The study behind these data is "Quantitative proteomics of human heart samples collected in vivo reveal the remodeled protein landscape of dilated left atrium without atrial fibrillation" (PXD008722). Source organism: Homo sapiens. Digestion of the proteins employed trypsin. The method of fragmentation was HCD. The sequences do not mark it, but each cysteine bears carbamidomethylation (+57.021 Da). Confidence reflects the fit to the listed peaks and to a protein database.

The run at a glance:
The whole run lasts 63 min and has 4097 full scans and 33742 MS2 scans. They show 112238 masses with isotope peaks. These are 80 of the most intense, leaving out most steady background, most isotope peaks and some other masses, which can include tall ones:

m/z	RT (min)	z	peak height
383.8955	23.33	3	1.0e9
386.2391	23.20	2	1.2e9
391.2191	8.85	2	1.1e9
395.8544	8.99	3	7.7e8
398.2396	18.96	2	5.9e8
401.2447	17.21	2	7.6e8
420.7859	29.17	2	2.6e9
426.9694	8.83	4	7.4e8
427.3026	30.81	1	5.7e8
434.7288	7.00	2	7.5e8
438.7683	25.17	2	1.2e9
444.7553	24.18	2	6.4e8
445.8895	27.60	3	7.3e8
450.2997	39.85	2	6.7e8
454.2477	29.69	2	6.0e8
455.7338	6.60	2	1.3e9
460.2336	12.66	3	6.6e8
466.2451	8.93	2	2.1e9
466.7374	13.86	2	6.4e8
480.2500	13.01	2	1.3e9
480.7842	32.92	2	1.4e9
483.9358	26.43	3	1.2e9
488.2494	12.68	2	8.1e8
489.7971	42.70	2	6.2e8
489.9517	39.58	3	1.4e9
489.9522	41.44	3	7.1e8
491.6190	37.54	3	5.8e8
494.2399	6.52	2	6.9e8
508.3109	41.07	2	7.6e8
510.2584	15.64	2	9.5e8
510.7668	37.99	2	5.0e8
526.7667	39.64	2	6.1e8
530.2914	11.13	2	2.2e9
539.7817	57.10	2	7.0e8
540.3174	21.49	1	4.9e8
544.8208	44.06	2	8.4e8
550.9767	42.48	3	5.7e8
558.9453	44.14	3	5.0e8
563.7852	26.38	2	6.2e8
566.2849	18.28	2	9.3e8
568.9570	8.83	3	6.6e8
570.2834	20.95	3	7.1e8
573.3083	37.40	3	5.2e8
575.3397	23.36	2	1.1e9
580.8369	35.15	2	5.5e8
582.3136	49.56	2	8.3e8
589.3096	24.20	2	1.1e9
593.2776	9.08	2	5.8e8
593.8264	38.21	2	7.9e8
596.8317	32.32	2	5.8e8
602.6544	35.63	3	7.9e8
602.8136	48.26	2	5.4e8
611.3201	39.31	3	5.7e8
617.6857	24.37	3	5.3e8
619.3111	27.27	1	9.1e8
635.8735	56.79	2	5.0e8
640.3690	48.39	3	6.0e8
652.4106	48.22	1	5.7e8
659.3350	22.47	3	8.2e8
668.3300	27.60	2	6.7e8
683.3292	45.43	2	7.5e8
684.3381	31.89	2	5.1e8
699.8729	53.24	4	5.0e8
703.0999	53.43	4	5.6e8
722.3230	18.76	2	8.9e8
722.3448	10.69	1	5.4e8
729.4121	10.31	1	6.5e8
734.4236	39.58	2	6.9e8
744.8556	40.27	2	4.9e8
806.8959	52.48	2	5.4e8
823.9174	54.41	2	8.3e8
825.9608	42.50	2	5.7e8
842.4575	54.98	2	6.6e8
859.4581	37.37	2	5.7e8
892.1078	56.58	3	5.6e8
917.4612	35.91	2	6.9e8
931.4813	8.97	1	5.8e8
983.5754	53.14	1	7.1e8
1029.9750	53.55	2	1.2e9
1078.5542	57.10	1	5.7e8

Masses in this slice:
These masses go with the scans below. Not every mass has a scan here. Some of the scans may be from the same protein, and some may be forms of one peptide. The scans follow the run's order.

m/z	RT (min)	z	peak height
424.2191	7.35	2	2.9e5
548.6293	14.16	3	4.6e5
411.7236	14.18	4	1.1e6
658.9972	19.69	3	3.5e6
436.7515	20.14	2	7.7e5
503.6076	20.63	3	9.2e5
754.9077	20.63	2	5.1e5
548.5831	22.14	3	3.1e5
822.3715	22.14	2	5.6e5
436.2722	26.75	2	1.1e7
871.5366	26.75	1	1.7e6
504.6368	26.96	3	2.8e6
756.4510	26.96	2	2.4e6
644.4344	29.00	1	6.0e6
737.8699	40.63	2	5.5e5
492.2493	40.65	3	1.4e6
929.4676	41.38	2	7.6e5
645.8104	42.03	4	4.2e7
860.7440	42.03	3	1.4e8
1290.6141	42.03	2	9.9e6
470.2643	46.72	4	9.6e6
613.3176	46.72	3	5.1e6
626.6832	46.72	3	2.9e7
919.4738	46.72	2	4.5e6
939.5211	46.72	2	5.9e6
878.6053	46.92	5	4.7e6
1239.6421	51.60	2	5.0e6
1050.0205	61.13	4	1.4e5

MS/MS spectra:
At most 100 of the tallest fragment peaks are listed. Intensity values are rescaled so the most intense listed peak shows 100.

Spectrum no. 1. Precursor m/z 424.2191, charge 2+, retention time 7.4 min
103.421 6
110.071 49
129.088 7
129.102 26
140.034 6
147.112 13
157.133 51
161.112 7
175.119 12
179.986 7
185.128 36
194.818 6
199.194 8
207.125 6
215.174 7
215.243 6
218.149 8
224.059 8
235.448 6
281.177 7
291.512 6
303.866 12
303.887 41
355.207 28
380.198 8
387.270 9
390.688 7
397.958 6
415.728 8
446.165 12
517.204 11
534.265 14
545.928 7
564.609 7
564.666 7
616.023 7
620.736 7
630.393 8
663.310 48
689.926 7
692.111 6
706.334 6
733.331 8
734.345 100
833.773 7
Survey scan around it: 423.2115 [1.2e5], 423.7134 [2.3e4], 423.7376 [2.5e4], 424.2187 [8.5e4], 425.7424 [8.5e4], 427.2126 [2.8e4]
Putative IDs:
1. LAEYH[Oxidation]AK (prob. 0.30)
From: Apolipoprotein A-I (APOA1, P02647), if the peptide is right
Ion assignments: [(110.071, "immonium H"), (129.102, "y1-18"), (147.112, "y1"), (157.133, "a2"), (185.128, "b2"), (218.149, "y2"), (446.165, "EYH[Oxidation] internal"), (517.204, "AEYH[Oxidation] internal"), (534.265, "y4"), (663.310, "y5"), (734.345, "y6")]

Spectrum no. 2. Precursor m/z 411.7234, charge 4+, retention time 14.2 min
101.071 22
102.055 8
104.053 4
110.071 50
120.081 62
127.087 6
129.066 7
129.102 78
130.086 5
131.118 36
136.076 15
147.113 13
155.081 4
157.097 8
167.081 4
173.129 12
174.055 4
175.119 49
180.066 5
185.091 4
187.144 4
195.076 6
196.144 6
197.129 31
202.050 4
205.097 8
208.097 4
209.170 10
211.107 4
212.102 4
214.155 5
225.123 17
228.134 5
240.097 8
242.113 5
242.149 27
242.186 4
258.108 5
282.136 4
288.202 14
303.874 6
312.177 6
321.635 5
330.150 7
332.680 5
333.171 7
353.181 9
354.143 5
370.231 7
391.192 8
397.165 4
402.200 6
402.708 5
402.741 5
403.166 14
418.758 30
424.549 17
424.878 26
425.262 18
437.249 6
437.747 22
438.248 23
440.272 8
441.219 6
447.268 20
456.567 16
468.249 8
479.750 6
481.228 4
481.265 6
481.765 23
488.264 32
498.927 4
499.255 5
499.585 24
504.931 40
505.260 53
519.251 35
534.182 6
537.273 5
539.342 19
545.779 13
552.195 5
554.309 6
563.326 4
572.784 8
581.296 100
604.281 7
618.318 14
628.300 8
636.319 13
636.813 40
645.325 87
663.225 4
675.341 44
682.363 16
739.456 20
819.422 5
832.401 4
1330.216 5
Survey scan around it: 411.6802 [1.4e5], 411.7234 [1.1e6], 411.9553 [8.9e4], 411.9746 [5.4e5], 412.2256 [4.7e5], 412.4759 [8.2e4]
Putative IDs:
1. LQLQADRHQEHIR (prob. 0.99)
From: DNA repair protein RAD50 (RAD50, Q92878)
Ion assignments: [(101.071, "immonium Q"), (102.055, "immonium E"), (110.071, "immonium H"), (175.119, "y1"), (214.155, "a2"), (225.123, "b2-17"), (242.149, "b2"), (288.202, "y2"), (332.680, "y5-18(2+)"), (333.171, "y5-17(2+)"), (425.262, "y3"), (468.249, "y11(3+)"), (479.750, "y7-17(2+)"), (481.765, "b8(2+)"), (488.264, "y7(2+)"), (537.273, "y4-17"), (545.779, "y8(2+)"), (554.309, "y4"), (572.784, "y9-17(2+)"), (581.296, "y9(2+)"), (636.319, "y10-18(2+)"), (636.813, "y10-17(2+)"), (645.325, "y10(2+)"), (682.363, "y5"), (819.422, "y6")]

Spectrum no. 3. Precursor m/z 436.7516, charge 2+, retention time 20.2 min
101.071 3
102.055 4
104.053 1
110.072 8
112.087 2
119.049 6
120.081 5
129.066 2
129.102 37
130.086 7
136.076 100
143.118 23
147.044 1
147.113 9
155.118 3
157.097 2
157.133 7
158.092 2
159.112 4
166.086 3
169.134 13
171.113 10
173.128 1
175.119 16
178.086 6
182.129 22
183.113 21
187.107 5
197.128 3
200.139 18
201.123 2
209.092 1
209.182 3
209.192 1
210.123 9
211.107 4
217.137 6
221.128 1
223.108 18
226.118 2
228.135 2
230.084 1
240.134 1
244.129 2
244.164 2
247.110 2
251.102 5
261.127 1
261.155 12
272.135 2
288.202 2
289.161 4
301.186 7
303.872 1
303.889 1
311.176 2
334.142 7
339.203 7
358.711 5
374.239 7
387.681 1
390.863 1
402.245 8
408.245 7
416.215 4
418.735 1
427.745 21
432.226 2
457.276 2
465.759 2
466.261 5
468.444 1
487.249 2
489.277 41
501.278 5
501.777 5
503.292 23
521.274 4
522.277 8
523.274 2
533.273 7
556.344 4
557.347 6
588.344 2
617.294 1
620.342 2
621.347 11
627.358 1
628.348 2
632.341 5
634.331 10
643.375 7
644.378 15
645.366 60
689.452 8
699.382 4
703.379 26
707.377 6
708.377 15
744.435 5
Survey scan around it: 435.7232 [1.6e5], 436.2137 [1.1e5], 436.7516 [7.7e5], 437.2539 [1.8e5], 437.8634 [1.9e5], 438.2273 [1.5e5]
Putative IDs:
1. QVGVSLNR (prob. 0.99)
From: Phosphatidate phosphatase LPIN1 (LPIN1, Q14693)
Ion assignments: [(101.071, "a1"), (112.087, "immonium R-17"), (158.092, "y1-17"), (175.119, "y1"), (200.139, "a2"), (210.123, "b2-18"), (211.107, "b2-17"), (226.118, "GVS-18 internal"), (228.135, "b2"), (244.129, "GVS internal"), (272.135, "y2-17"), (289.161, "y2"), (402.245, "y3"), (427.745, "p-18(2+)"), (489.277, "y4"), (588.344, "y5"), (627.358, "y6-18"), (645.366, "y6"), (744.435, "y7")]

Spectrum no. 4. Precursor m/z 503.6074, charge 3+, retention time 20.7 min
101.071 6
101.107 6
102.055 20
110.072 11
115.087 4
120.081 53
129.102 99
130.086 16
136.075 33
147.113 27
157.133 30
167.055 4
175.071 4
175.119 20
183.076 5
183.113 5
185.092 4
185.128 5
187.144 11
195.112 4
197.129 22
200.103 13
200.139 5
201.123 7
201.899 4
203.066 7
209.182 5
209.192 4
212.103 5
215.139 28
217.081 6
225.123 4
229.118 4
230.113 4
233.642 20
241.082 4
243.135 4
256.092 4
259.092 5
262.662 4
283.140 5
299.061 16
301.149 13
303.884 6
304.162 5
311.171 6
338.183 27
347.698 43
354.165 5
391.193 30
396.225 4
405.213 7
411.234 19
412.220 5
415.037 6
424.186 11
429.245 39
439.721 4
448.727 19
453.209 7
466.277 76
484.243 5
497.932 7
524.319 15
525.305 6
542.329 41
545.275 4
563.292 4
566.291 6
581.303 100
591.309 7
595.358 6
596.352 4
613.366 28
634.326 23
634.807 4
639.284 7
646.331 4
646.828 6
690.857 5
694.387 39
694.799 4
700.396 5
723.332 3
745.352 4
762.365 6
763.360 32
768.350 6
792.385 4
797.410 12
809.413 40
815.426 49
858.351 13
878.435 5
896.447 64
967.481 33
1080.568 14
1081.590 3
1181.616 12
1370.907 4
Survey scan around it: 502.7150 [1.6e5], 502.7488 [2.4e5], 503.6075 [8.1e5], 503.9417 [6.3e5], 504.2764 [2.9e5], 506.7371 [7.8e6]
Putative IDs:
1. KAQTLASDLDYRK (prob. 0.99)
From: Nebulin-related-anchoring protein (NRAP, Q86VF7)
Ion assignments: [(101.071, "immonium Q"), (101.107, "a1"), (129.102, "y1-18"), (130.086, "y1-17"), (136.075, "immonium Y"), (147.113, "y1"), (157.133, "LA-28 internal"), (175.071, "SD-28 internal"), (183.113, "b2-17"), (185.128, "LA internal"), (187.144, "TL-28 internal"), (197.129, "TL-18 internal"), (200.103, "AQ internal"), (200.139, "b2"), (201.123, "DL-28 internal"), (203.066, "SD internal"), (212.103, "QT-18 internal"), (215.139, "TL internal"), (229.118, "DL internal"), (230.113, "QT internal"), (233.642, "y3(2+)"), (262.662, "b5-18(2+)"), (283.140, "AQT-18 internal"), (301.149, "AQT internal"), (311.171, "b3-17"), (347.698, "y5(2+)"), (405.213, "y6(2+)"), (411.234, "b4-18"), (412.220, "b4-17"), (429.245, "b4"), (439.721, "y7-18(2+)"), (448.727, "y7(2+)"), (466.277, "y3"), (484.243, "y8(2+)"), (497.932, "p-17(3+)"), (524.319, "b5-18"), (525.305, "b5-17"), (542.329, "b5"), (563.292, "y4-18"), (581.303, "y4"), (591.309, "y10(2+)"), (595.358, "b6-18"), (613.366, "b6"), (646.331, "y11-18(2+)"), (646.828, "y11-17(2+)"), (690.857, "y12(2+)"), (694.387, "y5"), (700.396, "b7"), (792.385, "y6-17"), (797.410, "b8-18"), (809.413, "y6"), (815.426, "b8"), (878.435, "y7-18"), (896.447, "y7"), (967.481, "y8"), (1080.568, "y9"), (1181.616, "y10")]

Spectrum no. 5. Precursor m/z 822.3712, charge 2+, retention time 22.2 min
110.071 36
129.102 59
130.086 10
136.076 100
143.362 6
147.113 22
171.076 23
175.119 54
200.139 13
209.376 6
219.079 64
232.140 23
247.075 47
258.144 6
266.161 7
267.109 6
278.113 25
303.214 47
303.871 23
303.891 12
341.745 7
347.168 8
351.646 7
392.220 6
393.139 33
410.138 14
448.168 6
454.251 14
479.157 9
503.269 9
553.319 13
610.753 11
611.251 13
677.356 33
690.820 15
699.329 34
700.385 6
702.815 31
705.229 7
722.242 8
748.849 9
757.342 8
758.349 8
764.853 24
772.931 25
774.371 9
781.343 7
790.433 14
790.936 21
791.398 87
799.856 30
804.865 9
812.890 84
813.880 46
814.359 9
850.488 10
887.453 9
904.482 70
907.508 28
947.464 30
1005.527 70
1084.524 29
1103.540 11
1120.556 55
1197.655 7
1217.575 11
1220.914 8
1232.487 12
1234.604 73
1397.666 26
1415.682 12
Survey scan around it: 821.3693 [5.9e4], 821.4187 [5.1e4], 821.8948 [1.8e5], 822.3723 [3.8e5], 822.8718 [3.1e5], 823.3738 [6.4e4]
Putative IDs:
1. DMYNDTLNGSTEKR (prob. 0.99)
From: KH domain-containing RNA-binding protein QKI (QKI, Q96PU8)
Ion assignments: [(136.076, "immonium Y"), (175.119, "y1"), (219.079, "a2"), (247.075, "b2"), (258.144, "EK internal"), (278.113, "YN internal"), (303.214, "y2"), (393.139, "YND internal"), (410.138, "b3"), (503.269, "y9(2+)"), (677.356, "y6"), (690.820, "y12-17(2+)"), (699.329, "y12(2+)"), (722.242, "b6-18"), (764.853, "y13(2+)"), (774.371, "y7-17"), (791.398, "y7"), (887.453, "y8-17"), (904.482, "y8"), (1005.527, "y9"), (1103.540, "y10-17"), (1120.556, "y10"), (1217.575, "y11-17"), (1234.604, "y11"), (1397.666, "y12")]

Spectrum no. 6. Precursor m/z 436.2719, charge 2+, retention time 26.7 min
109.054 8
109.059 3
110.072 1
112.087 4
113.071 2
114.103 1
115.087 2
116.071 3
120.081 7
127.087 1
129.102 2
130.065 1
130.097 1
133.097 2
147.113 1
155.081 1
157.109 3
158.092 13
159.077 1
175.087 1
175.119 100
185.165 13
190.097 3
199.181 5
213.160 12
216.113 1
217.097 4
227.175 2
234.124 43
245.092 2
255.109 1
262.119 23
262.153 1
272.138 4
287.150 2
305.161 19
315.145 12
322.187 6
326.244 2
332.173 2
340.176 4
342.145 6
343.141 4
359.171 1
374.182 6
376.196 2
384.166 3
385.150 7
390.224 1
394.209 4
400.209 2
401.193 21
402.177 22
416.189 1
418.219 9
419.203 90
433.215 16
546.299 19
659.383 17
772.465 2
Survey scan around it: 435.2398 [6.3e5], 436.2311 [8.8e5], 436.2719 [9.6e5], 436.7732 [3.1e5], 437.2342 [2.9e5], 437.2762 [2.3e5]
Putative IDs:
1. VLIIGSGGR (prob. 0.99)
From: Trifunctional purine biosynthetic protein adenosine-3 (GART, P22102)
Ion assignments: [(112.087, "immonium R-17"), (157.109, "y1-18"), (158.092, "y1-17"), (175.119, "y1"), (185.165, "a2"), (213.160, "b2"), (272.138, "y3-17"), (326.244, "b3"), (359.171, "y4-17"), (376.196, "y4"), (416.189, "y5-17"), (433.215, "y5"), (546.299, "y6"), (659.383, "y7"), (772.465, "y8")]

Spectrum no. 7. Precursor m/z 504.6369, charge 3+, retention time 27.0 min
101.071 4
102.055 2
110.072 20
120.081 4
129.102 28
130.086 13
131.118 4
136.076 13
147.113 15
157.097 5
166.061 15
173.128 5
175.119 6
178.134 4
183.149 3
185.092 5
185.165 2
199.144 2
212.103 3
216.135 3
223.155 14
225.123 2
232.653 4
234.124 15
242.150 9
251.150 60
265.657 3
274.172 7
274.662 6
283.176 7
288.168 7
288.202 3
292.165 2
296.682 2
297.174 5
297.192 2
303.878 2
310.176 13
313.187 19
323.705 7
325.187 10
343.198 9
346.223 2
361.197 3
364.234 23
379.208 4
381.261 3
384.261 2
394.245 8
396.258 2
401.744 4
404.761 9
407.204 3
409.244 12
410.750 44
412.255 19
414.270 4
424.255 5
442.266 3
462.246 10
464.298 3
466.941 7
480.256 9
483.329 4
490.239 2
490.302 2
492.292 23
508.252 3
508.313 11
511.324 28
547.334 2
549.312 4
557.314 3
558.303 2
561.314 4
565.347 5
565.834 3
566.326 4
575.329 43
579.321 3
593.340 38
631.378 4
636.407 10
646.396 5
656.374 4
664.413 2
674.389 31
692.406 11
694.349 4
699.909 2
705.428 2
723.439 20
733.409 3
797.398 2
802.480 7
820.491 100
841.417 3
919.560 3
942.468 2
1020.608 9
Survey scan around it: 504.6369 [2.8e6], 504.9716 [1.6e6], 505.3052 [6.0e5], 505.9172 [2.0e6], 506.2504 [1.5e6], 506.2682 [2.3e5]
Putative IDs:
1. LHLQTVPSKVVYK (prob. 0.99)
From: Small ribosomal subunit protein uS3m (MRPS24, Q96EL2)
Ion assignments: [(101.071, "immonium Q"), (110.072, "immonium H"), (129.102, "y1-18"), (130.086, "y1-17"), (136.076, "immonium Y"), (147.113, "y1"), (157.097, "PS-28 internal"), (185.092, "PS internal"), (199.144, "VV internal"), (216.135, "SK internal"), (223.155, "a2"), (242.150, "LQ internal"), (251.150, "b2"), (288.168, "b5-18(2+)"), (292.165, "y2-18"), (297.174, "b5(2+)"), (310.176, "y2"), (313.187, "PSK internal"), (325.187, "LQT-18 internal"), (343.198, "LQT internal"), (346.223, "b3-18"), (364.234, "b3"), (379.208, "HLQ internal"), (401.744, "y7-18(2+)"), (409.244, "y3"), (410.750, "y7(2+)"), (412.255, "VPSK internal"), (414.270, "SKVV internal"), (442.266, "LQTV internal"), (464.298, "a4"), (466.941, "y12(3+)"), (480.256, "HLQT internal"), (490.302, "y4-18"), (492.292, "b4"), (508.313, "y4"), (511.324, "PSKVV internal"), (565.347, "a5"), (565.834, "y10-18(2+)"), (566.326, "y10-17(2+)"), (575.329, "b5-18"), (593.340, "b5"), (631.378, "y11(2+)"), (636.407, "y5"), (664.413, "a6"), (674.389, "PSKVVY internal"), (692.406, "b6"), (699.909, "y12(2+)"), (705.428, "y6-18"), (723.439, "y6"), (802.480, "y7-18"), (820.491, "y7"), (919.560, "y8"), (1020.608, "y9")]

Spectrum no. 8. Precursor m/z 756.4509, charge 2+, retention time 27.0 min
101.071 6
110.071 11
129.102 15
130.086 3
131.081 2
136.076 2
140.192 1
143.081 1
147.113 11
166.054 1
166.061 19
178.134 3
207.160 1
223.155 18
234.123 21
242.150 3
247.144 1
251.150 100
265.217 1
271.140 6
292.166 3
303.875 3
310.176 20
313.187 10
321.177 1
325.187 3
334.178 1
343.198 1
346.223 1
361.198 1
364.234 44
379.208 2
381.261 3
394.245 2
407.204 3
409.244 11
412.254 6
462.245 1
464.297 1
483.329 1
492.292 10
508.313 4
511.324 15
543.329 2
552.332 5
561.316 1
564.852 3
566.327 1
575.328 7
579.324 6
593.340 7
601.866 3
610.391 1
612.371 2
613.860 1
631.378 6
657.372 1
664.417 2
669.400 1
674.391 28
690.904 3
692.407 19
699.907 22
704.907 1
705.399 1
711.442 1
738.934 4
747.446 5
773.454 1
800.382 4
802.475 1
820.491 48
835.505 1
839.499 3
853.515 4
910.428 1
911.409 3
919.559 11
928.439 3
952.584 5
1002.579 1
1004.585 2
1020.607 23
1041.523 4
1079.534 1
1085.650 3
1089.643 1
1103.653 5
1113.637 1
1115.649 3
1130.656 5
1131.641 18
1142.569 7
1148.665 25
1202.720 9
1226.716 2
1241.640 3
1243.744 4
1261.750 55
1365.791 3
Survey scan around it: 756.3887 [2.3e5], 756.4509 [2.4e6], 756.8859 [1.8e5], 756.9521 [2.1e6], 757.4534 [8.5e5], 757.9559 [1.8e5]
The same neutral mass as scan 7, at another charge and at about the same time. The peaks in common include scan 7's y2, y3, y4, y7, y8, y9, y11(2+) and y12(2+).
Putative IDs:
1. LHLQTVPSKVVYK (prob. 0.99)
From: Small ribosomal subunit protein uS3m (MRPS24, Q96EL2)
Ion assignments: [(101.071, "immonium Q"), (110.071, "immonium H"), (129.102, "y1-18"), (130.086, "y1-17"), (136.076, "immonium Y"), (147.113, "y1"), (223.155, "a2"), (242.150, "LQ internal"), (251.150, "b2"), (292.166, "y2-18"), (310.176, "y2"), (313.187, "PSK internal"), (325.187, "LQT-18 internal"), (343.198, "LQT internal"), (346.223, "b3-18"), (364.234, "b3"), (379.208, "HLQ internal"), (409.244, "y3"), (412.254, "VPSK internal"), (464.297, "a4"), (492.292, "b4"), (508.313, "y4"), (511.324, "PSKVV internal"), (543.329, "b10-18(2+)"), (552.332, "b10(2+)"), (566.327, "y10-17(2+)"), (575.328, "b5-18"), (593.340, "b5"), (601.866, "b11(2+)"), (631.378, "y11(2+)"), (664.417, "a6"), (674.391, "b6-18"), (690.904, "y12-18(2+)"), (692.407, "b6"), (699.907, "y12(2+)"), (747.446, "p-18(2+)"), (802.475, "y7-18"), (820.491, "y7"), (919.559, "y8"), (1004.585, "b9"), (1020.607, "y9"), (1085.650, "b10-18"), (1103.653, "b10"), (1130.656, "y10-18"), (1131.641, "y10-17"), (1148.665, "y10"), (1202.720, "b11"), (1243.744, "y11-18"), (1261.750, "y11"), (1365.791, "b12")]
Likely interfering peptide: AAQVTIQSSGTFSSK (2+, m/z 756.39): b2 143.081, b3 271.140, y3 321.177, y8 800.382, y9 928.439, y10 1041.523, y11 1142.569, y12 1241.640

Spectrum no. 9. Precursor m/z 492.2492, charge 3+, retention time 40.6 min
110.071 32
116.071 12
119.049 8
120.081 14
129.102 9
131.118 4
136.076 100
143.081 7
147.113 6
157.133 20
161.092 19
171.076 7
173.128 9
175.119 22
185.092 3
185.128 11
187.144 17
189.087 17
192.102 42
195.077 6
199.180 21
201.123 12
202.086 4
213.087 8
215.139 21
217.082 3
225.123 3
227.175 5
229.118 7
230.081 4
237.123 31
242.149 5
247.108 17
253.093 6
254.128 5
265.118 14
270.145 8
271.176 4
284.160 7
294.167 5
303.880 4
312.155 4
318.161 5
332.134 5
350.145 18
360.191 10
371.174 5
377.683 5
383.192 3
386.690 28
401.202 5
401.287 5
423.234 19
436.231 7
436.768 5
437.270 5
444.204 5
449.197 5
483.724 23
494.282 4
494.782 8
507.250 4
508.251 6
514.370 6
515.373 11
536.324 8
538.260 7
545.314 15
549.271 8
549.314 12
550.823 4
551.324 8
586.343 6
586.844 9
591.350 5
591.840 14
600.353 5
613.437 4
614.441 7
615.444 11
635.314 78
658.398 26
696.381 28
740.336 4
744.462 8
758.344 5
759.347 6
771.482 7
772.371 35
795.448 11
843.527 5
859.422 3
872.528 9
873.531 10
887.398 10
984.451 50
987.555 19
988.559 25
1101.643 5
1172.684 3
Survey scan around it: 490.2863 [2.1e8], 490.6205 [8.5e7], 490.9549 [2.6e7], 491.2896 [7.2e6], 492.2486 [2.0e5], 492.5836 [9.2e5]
Putative IDs:
1. YTLIPDHPDFTR (prob. 0.99)
From: Nebulin-related-anchoring protein (NRAP, Q86VF7)
Ion assignments: [(110.071, "immonium H"), (120.081, "immonium F"), (136.076, "immonium Y"), (175.119, "y1"), (185.092, "PD-28 internal"), (187.144, "TL-28 internal"), (199.180, "LI-28 internal"), (213.087, "PD internal"), (215.139, "TL internal"), (227.175, "LI internal"), (237.123, "a2"), (247.108, "b2-18"), (253.093, "DH internal"), (265.118, "b2"), (318.161, "y5(2+)"), (350.145, "PDH internal"), (360.191, "b3-18"), (377.683, "y6-18(2+)"), (386.690, "y6(2+)"), (423.234, "y3"), (444.204, "y7(2+)"), (483.724, "y8-18(2+)"), (538.260, "y4"), (549.271, "y9(2+)"), (635.314, "y5"), (772.371, "y6"), (887.398, "y7"), (984.451, "y8")]
Likely interfering peptide: STVFLFNR (2+, m/z 492.27): b2 189.087, y3 436.231, y4 549.314, y5 696.381, y6 795.448

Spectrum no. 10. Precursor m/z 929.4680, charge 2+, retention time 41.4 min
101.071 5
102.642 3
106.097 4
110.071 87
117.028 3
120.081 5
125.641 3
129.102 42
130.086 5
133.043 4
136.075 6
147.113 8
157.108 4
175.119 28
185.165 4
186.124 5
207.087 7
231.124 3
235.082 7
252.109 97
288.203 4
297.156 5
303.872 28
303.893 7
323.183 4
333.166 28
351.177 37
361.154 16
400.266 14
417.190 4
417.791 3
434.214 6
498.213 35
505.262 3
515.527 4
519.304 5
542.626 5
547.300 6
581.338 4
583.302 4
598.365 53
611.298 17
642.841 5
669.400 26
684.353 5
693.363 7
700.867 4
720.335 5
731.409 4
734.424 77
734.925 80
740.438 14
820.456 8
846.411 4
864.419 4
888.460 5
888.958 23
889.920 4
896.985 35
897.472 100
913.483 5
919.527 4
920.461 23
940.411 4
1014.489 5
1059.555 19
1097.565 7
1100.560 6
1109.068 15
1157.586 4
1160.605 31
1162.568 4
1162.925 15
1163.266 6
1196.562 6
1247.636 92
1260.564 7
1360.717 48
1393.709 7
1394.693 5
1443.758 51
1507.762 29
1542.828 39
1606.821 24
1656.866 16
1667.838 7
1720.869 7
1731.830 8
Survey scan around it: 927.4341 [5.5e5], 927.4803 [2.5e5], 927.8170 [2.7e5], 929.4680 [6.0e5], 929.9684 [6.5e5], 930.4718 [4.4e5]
Putative IDs:
1. HNVM[Oxidation]ISTEW[Trp->Kynurenin]AAPNVLR (prob. 0.90)
From: Methanethiol oxidase (SELENBP1, Q13228)
Ion assignments: [(110.071, "immonium H"), (157.108, "y1-18"), (175.119, "y1"), (235.082, "b2-17"), (252.109, "b2"), (288.203, "y2"), (323.183, "a3"), (333.166, "b3-18"), (351.177, "b3"), (361.154, "NVM[Oxidation] internal"), (434.214, "b4-64"), (498.213, "b4"), (547.300, "b5-64"), (581.338, "y5-17"), (583.302, "a5"), (598.365, "y5"), (611.298, "b5"), (669.400, "y6"), (740.438, "y7"), (864.419, "b8-64"), (897.472, "p-64(2+)"), (913.483, "y8-17"), (920.461, "p-18(2+)"), (1059.555, "y9"), (1160.605, "y10"), (1196.562, "b11-64"), (1247.636, "y11"), (1260.564, "b11"), (1360.717, "y12"), (1443.758, "y13-64"), (1507.762, "y13"), (1542.828, "y14-64"), (1606.821, "y14"), (1656.866, "y15-64"), (1720.869, "y15")]

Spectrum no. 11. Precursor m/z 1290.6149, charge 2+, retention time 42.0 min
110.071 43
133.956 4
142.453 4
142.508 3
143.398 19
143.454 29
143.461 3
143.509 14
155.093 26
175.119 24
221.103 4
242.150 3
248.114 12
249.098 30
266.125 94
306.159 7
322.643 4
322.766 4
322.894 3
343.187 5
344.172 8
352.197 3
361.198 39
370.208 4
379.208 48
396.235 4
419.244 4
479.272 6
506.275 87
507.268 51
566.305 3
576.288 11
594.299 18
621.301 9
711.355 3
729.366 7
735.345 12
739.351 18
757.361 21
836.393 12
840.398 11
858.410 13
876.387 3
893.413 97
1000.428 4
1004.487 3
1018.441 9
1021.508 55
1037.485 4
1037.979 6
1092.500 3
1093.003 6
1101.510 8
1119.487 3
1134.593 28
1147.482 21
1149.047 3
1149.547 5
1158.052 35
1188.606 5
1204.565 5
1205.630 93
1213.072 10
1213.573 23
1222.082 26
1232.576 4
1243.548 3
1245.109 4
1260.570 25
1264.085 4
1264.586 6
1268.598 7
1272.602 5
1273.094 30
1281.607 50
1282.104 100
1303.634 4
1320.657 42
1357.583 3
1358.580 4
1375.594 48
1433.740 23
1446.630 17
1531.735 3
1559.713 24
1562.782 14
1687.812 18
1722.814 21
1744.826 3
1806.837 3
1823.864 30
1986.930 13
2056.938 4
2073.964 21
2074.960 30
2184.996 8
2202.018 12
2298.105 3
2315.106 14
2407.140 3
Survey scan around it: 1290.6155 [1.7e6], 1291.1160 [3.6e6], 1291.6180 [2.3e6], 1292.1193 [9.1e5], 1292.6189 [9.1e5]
Putative IDs:
1. HQIQSYTCEIDALKGTNDSLMR (prob. 0.99)
From: Desmin (DES, P17661)
Ion assignments: [(110.071, "immonium H"), (175.119, "y1"), (242.150, "QI internal"), (248.114, "b2-18"), (249.098, "b2-17"), (266.125, "b2"), (306.159, "y2"), (361.198, "b3-18"), (370.208, "QIQ internal"), (379.208, "b3"), (419.244, "y3"), (479.272, "a4"), (506.275, "y4"), (507.268, "b4"), (566.305, "a5"), (576.288, "b5-18"), (594.299, "b5"), (621.301, "y5"), (729.366, "a6"), (735.345, "y6"), (739.351, "b6-18"), (757.361, "b6"), (836.393, "y7"), (840.398, "b7-18"), (858.410, "b7"), (876.387, "y8-17"), (893.413, "y8"), (1000.428, "b8-18"), (1004.487, "y9-17"), (1018.441, "b8"), (1021.508, "y9"), (1037.485, "y18(2+)"), (1037.979, "b18(2+)"), (1092.500, "y19-18(2+)"), (1093.003, "y19-17(2+)"), (1101.510, "y19(2+)"), (1119.487, "a9"), (1134.593, "y10"), (1147.482, "b9"), (1149.047, "y20-18(2+)"), (1149.547, "y20-17(2+)"), (1158.052, "y20(2+)"), (1188.606, "y11-17"), (1205.630, "y11"), (1213.072, "y21-18(2+)"), (1213.573, "y21-17(2+)"), (1222.082, "y21(2+)"), (1232.576, "a10"), (1243.548, "b10-17"), (1260.570, "b10"), (1281.607, "p-18(2+)"), (1282.104, "p-17(2+)"), (1303.634, "y12-17"), (1320.657, "y12"), (1357.583, "b11-18"), (1358.580, "b11-18 isotope"), (1375.594, "b11"), (1433.740, "y13"), (1446.630, "b12"), (1559.713, "b13"), (1562.782, "y14"), (1687.812, "b14"), (1722.814, "y15"), (1744.826, "b15"), (1806.837, "y16-17"), (1823.864, "y16"), (1986.930, "y17"), (2056.938, "b18-18"), (2073.964, "y18"), (2074.960, "b18"), (2184.996, "y19-17"), (2202.018, "y19"), (2315.106, "y20")]

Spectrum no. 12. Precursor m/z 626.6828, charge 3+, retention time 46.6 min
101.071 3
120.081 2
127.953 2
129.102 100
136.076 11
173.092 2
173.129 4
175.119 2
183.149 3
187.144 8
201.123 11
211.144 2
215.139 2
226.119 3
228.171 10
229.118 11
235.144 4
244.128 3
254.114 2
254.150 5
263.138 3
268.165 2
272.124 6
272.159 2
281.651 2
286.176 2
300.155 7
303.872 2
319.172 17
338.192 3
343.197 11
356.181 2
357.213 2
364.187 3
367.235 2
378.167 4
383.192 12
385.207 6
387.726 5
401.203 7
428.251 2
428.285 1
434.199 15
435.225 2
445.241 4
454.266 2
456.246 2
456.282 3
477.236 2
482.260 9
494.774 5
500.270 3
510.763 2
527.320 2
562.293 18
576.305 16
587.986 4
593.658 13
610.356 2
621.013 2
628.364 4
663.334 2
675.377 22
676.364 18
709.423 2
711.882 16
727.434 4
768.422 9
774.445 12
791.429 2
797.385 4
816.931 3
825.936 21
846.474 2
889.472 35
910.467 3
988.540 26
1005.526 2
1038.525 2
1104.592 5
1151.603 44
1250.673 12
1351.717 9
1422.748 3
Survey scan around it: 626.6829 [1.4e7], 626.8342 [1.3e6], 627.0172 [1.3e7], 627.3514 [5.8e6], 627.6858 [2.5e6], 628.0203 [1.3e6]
Putative IDs:
1. VKDLATVYVDVLKDSGR (prob. 0.99)
From: Apolipoprotein A-I (APOA1, P02647)
Ion assignments: [(136.076, "immonium Y"), (173.092, "AT internal"), (173.129, "TV-28 internal"), (175.119, "y1"), (201.123, "TV internal"), (211.144, "b2-17"), (228.171, "b2"), (229.118, "DL internal"), (235.144, "VY-28 internal"), (244.128, "KD internal"), (254.150, "ATV-18 internal"), (263.138, "VY internal"), (268.165, "LAT-18 internal"), (272.159, "ATV internal"), (281.651, "y5(2+)"), (286.176, "LAT internal"), (300.155, "DLA internal"), (319.172, "y3"), (338.192, "y6(2+)"), (343.197, "b3"), (357.213, "KDL internal"), (364.187, "TVY internal"), (378.167, "YVD internal"), (387.726, "y7(2+)"), (401.203, "DLAT internal"), (428.251, "KDLA internal"), (428.285, "a4"), (434.199, "y4"), (435.225, "ATVY internal"), (445.241, "y8(2+)"), (456.282, "b4"), (477.236, "VYVD internal"), (494.774, "y9(2+)"), (527.320, "b5"), (562.293, "y5"), (576.305, "y10(2+)"), (593.658, "y16(3+)"), (610.356, "b6-18"), (628.364, "b6"), (675.377, "y6"), (676.364, "y12(2+)"), (709.423, "b7-18"), (711.882, "y13(2+)"), (727.434, "b7"), (768.422, "y14(2+)"), (774.445, "y7"), (816.931, "y15-18(2+)"), (825.936, "y15(2+)"), (889.472, "y8"), (988.540, "y9"), (1104.592, "b10"), (1151.603, "y10"), (1250.673, "y11"), (1351.717, "y12"), (1422.748, "y13")]

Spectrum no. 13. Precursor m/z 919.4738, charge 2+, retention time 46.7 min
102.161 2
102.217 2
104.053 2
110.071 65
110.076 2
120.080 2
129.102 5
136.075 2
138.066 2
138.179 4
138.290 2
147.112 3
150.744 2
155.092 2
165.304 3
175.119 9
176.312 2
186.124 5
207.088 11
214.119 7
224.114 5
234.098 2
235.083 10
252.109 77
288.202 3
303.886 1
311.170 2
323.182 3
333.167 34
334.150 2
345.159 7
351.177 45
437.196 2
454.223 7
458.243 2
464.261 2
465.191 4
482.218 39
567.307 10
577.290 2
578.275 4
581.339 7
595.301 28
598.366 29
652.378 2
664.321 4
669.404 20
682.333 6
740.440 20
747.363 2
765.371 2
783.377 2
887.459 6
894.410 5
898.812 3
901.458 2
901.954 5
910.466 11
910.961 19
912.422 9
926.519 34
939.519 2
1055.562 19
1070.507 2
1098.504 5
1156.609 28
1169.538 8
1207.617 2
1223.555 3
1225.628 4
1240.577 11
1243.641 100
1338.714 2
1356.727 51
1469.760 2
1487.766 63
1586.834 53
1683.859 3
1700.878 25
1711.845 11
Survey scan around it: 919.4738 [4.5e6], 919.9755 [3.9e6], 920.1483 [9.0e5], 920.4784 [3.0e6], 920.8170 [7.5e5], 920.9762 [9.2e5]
Compared with scan 10, the neutral mass is about 19.99 Da lighter. The peaks in common include scan 10's b2, b3, y1, y2, y5, y6 and y7. Shifted by that mass: that scan's b11 to 1240.577, y13 to 1487.766, y14 to 1586.834, y15 to 1700.878.
Putative IDs:
1. HNVMISTEWAAPNVLR (prob. 0.99)
From: Methanethiol oxidase (SELENBP1, Q13228)
Ion assignments: [(104.053, "immonium M"), (110.071, "immonium H"), (175.119, "y1"), (186.124, "NV-28 internal"), (214.119, "NV internal"), (224.114, "a2"), (234.098, "b2-18"), (235.083, "b2-17"), (252.109, "b2"), (288.202, "y2"), (311.170, "PNV internal"), (323.182, "a3"), (333.167, "b3-18"), (334.150, "b3-17"), (345.159, "NVM internal"), (351.177, "b3"), (454.223, "a4"), (458.243, "NVMI internal"), (465.191, "b4-17"), (482.218, "b4"), (567.307, "a5"), (577.290, "b5-18"), (578.275, "b5-17"), (581.339, "y5-17"), (595.301, "b5"), (598.366, "y5"), (652.378, "y6-17"), (664.321, "b6-18"), (669.404, "y6"), (682.333, "b6"), (740.440, "y7"), (765.371, "b7-18"), (783.377, "b7"), (894.410, "b8-18"), (910.466, "p-18(2+)"), (910.961, "p-17(2+)"), (912.422, "b8"), (926.519, "y8"), (1055.562, "y9"), (1070.507, "a9"), (1098.504, "b9"), (1156.609, "y10"), (1169.538, "b10"), (1223.555, "b11-17"), (1225.628, "y11-18"), (1240.577, "b11"), (1243.641, "y11"), (1338.714, "y12-18"), (1356.727, "y12"), (1469.760, "y13-18"), (1487.766, "y13"), (1586.834, "y14"), (1683.859, "y15-17"), (1700.878, "y15")]

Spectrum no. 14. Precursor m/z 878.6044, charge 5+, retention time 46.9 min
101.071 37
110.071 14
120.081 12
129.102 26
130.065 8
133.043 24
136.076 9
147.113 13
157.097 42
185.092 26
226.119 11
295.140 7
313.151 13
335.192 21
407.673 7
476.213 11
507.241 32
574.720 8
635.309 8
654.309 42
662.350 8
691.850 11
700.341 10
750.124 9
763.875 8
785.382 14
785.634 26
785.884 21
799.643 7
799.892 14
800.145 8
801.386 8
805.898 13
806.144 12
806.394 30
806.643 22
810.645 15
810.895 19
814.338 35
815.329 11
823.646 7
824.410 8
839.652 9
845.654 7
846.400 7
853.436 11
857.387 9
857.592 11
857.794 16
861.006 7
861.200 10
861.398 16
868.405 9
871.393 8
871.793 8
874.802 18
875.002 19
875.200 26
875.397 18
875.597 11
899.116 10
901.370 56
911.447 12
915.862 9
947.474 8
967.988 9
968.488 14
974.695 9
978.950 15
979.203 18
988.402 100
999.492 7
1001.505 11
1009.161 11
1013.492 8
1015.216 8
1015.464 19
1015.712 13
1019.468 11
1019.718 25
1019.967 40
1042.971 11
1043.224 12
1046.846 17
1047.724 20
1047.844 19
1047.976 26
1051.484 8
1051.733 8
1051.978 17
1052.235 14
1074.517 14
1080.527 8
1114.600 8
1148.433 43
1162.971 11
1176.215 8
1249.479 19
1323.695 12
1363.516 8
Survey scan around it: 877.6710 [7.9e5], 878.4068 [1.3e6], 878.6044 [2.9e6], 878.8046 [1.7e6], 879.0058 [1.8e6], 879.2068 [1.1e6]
Putative IDs:
1. SPQYCQVIHRLPMPNLKDELHHSGWNTCSSCFGDSTK isolated at M+2 (prob. 0.98)
From: Methanethiol oxidase (SELENBP1, Q13228)
Ion assignments: [(101.071, "immonium Q"), (110.071, "immonium H"), (120.081, "immonium F"), (129.102, "y1-18"), (133.043, "immonium C(cam)"), (136.076, "immonium Y"), (147.113, "y1"), (157.097, "a2"), (185.092, "b2"), (295.140, "b3-18"), (313.151, "b3"), (335.192, "y3"), (407.673, "y7(2+)"), (476.213, "b4"), (507.241, "y5"), (574.720, "y10(2+)"), (635.309, "b10(2+)"), (654.309, "y6"), (691.850, "b11(2+)"), (805.898, "b13(2+)"), (806.394, "b13(2+) isotope"), (814.338, "y7"), (874.802, "p-17(5+)"), (875.002, "p-17(5+) isotope"), (875.200, "p-17(5+) 2nd isotope"), (875.397, "p-17(5+) 3rd isotope"), (901.370, "y8"), (911.447, "b15(2+)"), (915.862, "y16(2+)"), (967.988, "b16(2+)"), (968.488, "b16(2+) isotope"), (988.402, "y9"), (1046.846, "b26(3+)"), (1080.527, "b27(3+)"), (1148.433, "y10"), (1162.971, "y20(2+)"), (1249.479, "y11"), (1363.516, "y12")]

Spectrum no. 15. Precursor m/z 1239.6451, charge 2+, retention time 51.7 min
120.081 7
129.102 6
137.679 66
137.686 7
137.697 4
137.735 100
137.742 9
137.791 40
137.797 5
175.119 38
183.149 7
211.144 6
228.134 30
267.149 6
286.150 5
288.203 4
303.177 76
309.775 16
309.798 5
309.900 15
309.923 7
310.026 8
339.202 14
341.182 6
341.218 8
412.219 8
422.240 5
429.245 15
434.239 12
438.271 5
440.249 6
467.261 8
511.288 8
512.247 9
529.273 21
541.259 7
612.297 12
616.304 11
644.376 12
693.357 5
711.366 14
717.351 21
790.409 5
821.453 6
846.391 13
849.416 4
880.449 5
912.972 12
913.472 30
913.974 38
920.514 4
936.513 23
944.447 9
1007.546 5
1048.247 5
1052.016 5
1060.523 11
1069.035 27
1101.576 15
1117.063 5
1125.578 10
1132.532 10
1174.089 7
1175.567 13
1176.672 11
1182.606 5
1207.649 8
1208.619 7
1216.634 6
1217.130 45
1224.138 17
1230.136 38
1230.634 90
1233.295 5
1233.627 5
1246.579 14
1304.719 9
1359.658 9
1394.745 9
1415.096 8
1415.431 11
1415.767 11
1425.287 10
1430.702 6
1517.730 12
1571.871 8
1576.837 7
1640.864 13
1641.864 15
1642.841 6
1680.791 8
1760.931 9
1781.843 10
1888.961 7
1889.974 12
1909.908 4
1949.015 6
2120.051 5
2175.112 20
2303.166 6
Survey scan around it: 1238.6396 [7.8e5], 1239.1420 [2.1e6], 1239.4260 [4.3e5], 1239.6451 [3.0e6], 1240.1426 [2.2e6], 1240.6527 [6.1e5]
Putative IDs:
1. INLPIQTYSALNFRETSPEQR isolated at M+1 (prob. 0.99)
From: Desmin (DES, P17661)
Ion assignments: [(120.081, "immonium F"), (175.119, "y1"), (183.149, "LP-28 internal"), (211.144, "LP internal"), (228.134, "b2"), (286.150, "y2-17"), (303.177, "y2"), (339.202, "PIQ internal"), (341.218, "b3"), (438.271, "b4"), (440.249, "PIQT internal"), (512.247, "y4-17"), (529.273, "y4"), (616.304, "y5"), (717.351, "y6"), (846.391, "y7"), (849.416, "y14(2+)"), (1060.523, "y18-17(2+)"), (1069.035, "y18(2+)"), (1117.063, "y19-17(2+)"), (1125.578, "y19(2+)"), (1132.532, "y9-17"), (1174.089, "y20-17(2+)"), (1182.606, "y20(2+)"), (1230.136, "p-18(2+)"), (1230.634, "p-17(2+)"), (1246.579, "y10-17"), (1359.658, "y11-17"), (1430.702, "y12-17"), (1517.730, "y13-17"), (1680.791, "y14-17"), (1760.931, "b15"), (1781.843, "y15-17"), (1909.908, "y16-17"), (1949.015, "b17"), (2120.051, "y18-17"), (2175.112, "b19"), (2303.166, "b20")]

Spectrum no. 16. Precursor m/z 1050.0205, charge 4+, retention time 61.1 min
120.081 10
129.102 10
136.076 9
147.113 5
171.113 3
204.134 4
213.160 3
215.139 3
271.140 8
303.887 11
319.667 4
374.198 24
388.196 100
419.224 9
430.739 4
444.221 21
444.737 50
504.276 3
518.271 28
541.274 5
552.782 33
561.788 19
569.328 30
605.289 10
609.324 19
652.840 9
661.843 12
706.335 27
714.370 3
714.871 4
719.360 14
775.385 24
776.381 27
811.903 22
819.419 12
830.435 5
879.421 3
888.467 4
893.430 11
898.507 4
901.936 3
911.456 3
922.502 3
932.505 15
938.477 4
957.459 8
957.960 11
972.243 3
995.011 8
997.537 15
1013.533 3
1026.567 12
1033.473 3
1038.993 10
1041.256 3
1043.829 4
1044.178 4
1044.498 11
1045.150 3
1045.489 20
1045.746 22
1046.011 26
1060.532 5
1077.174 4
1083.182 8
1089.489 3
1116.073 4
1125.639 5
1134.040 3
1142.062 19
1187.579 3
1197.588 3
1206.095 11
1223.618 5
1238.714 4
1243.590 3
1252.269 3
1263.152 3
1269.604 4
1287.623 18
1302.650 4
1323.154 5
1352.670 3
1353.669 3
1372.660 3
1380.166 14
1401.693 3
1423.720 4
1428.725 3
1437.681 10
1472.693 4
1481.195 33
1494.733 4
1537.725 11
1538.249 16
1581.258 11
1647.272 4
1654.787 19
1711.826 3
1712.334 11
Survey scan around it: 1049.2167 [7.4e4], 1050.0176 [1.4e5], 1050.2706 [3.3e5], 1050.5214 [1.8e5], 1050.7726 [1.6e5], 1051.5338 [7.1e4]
Putative IDs: no peptide assigned

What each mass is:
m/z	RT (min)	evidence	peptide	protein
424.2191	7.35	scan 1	LAEYH[Oxidation]AK (only a guess)	APOA1, if the peptide is right
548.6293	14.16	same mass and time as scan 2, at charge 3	LQLQADRHQEHIR	RAD50
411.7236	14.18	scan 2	LQLQADRHQEHIR	RAD50
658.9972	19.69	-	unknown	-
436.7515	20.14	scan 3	QVGVSLNR	LPIN1
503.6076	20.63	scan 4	KAQTLASDLDYRK	NRAP
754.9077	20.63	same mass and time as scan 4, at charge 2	KAQTLASDLDYRK	NRAP
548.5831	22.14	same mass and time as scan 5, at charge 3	DMYNDTLNGSTEKR	QKI
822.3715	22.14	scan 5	DMYNDTLNGSTEKR	QKI
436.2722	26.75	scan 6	VLIIGSGGR	GART
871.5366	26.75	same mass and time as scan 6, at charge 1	VLIIGSGGR	GART
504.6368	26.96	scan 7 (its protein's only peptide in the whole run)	LHLQTVPSKVVYK	MRPS24 (rests on one peptide)
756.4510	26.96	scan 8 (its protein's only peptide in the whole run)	LHLQTVPSKVVYK	MRPS24 (rests on one peptide)
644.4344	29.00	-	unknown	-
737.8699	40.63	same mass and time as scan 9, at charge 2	YTLIPDHPDFTR	NRAP
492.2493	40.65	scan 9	YTLIPDHPDFTR	NRAP
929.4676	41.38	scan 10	HNVM[Oxidation]ISTEW[Trp->Kynurenin]AAPNVLR	SELENBP1
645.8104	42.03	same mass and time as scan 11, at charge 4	HQIQSYTCEIDALKGTNDSLMR	DES
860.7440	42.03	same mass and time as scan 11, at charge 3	HQIQSYTCEIDALKGTNDSLMR	DES
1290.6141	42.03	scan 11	HQIQSYTCEIDALKGTNDSLMR	DES
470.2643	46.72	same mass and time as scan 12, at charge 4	VKDLATVYVDVLKDSGR	APOA1
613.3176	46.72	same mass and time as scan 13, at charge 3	HNVMISTEWAAPNVLR	SELENBP1
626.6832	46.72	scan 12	VKDLATVYVDVLKDSGR	APOA1
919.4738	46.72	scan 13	HNVMISTEWAAPNVLR	SELENBP1
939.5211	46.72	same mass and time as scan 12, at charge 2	VKDLATVYVDVLKDSGR	APOA1
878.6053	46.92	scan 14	SPQYCQVIHRLPMPNLKDELHHSGWNTCSSCFGDSTK isolated at M+2	SELENBP1
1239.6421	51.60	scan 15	INLPIQTYSALNFRETSPEQR isolated at M+1	DES
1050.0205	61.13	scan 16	unknown	-

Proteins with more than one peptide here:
- Scans 4 and 9: 2 peptides of Nebulin-related-anchoring protein (NRAP, Q86VF7). These scans cover residues 642-654 and 1491-1502 of its 1730 residues.
- Scans 10, 13 and 14: 2 peptides of Methanethiol oxidase (SELENBP1, Q13228). These scans cover residues 53-89 and 196-211 of its 472 residues.
- Scans 11 and 15: 2 peptides of Desmin (DES, P17661). These scans cover residues 326-347 and 416-436 of its 470 residues.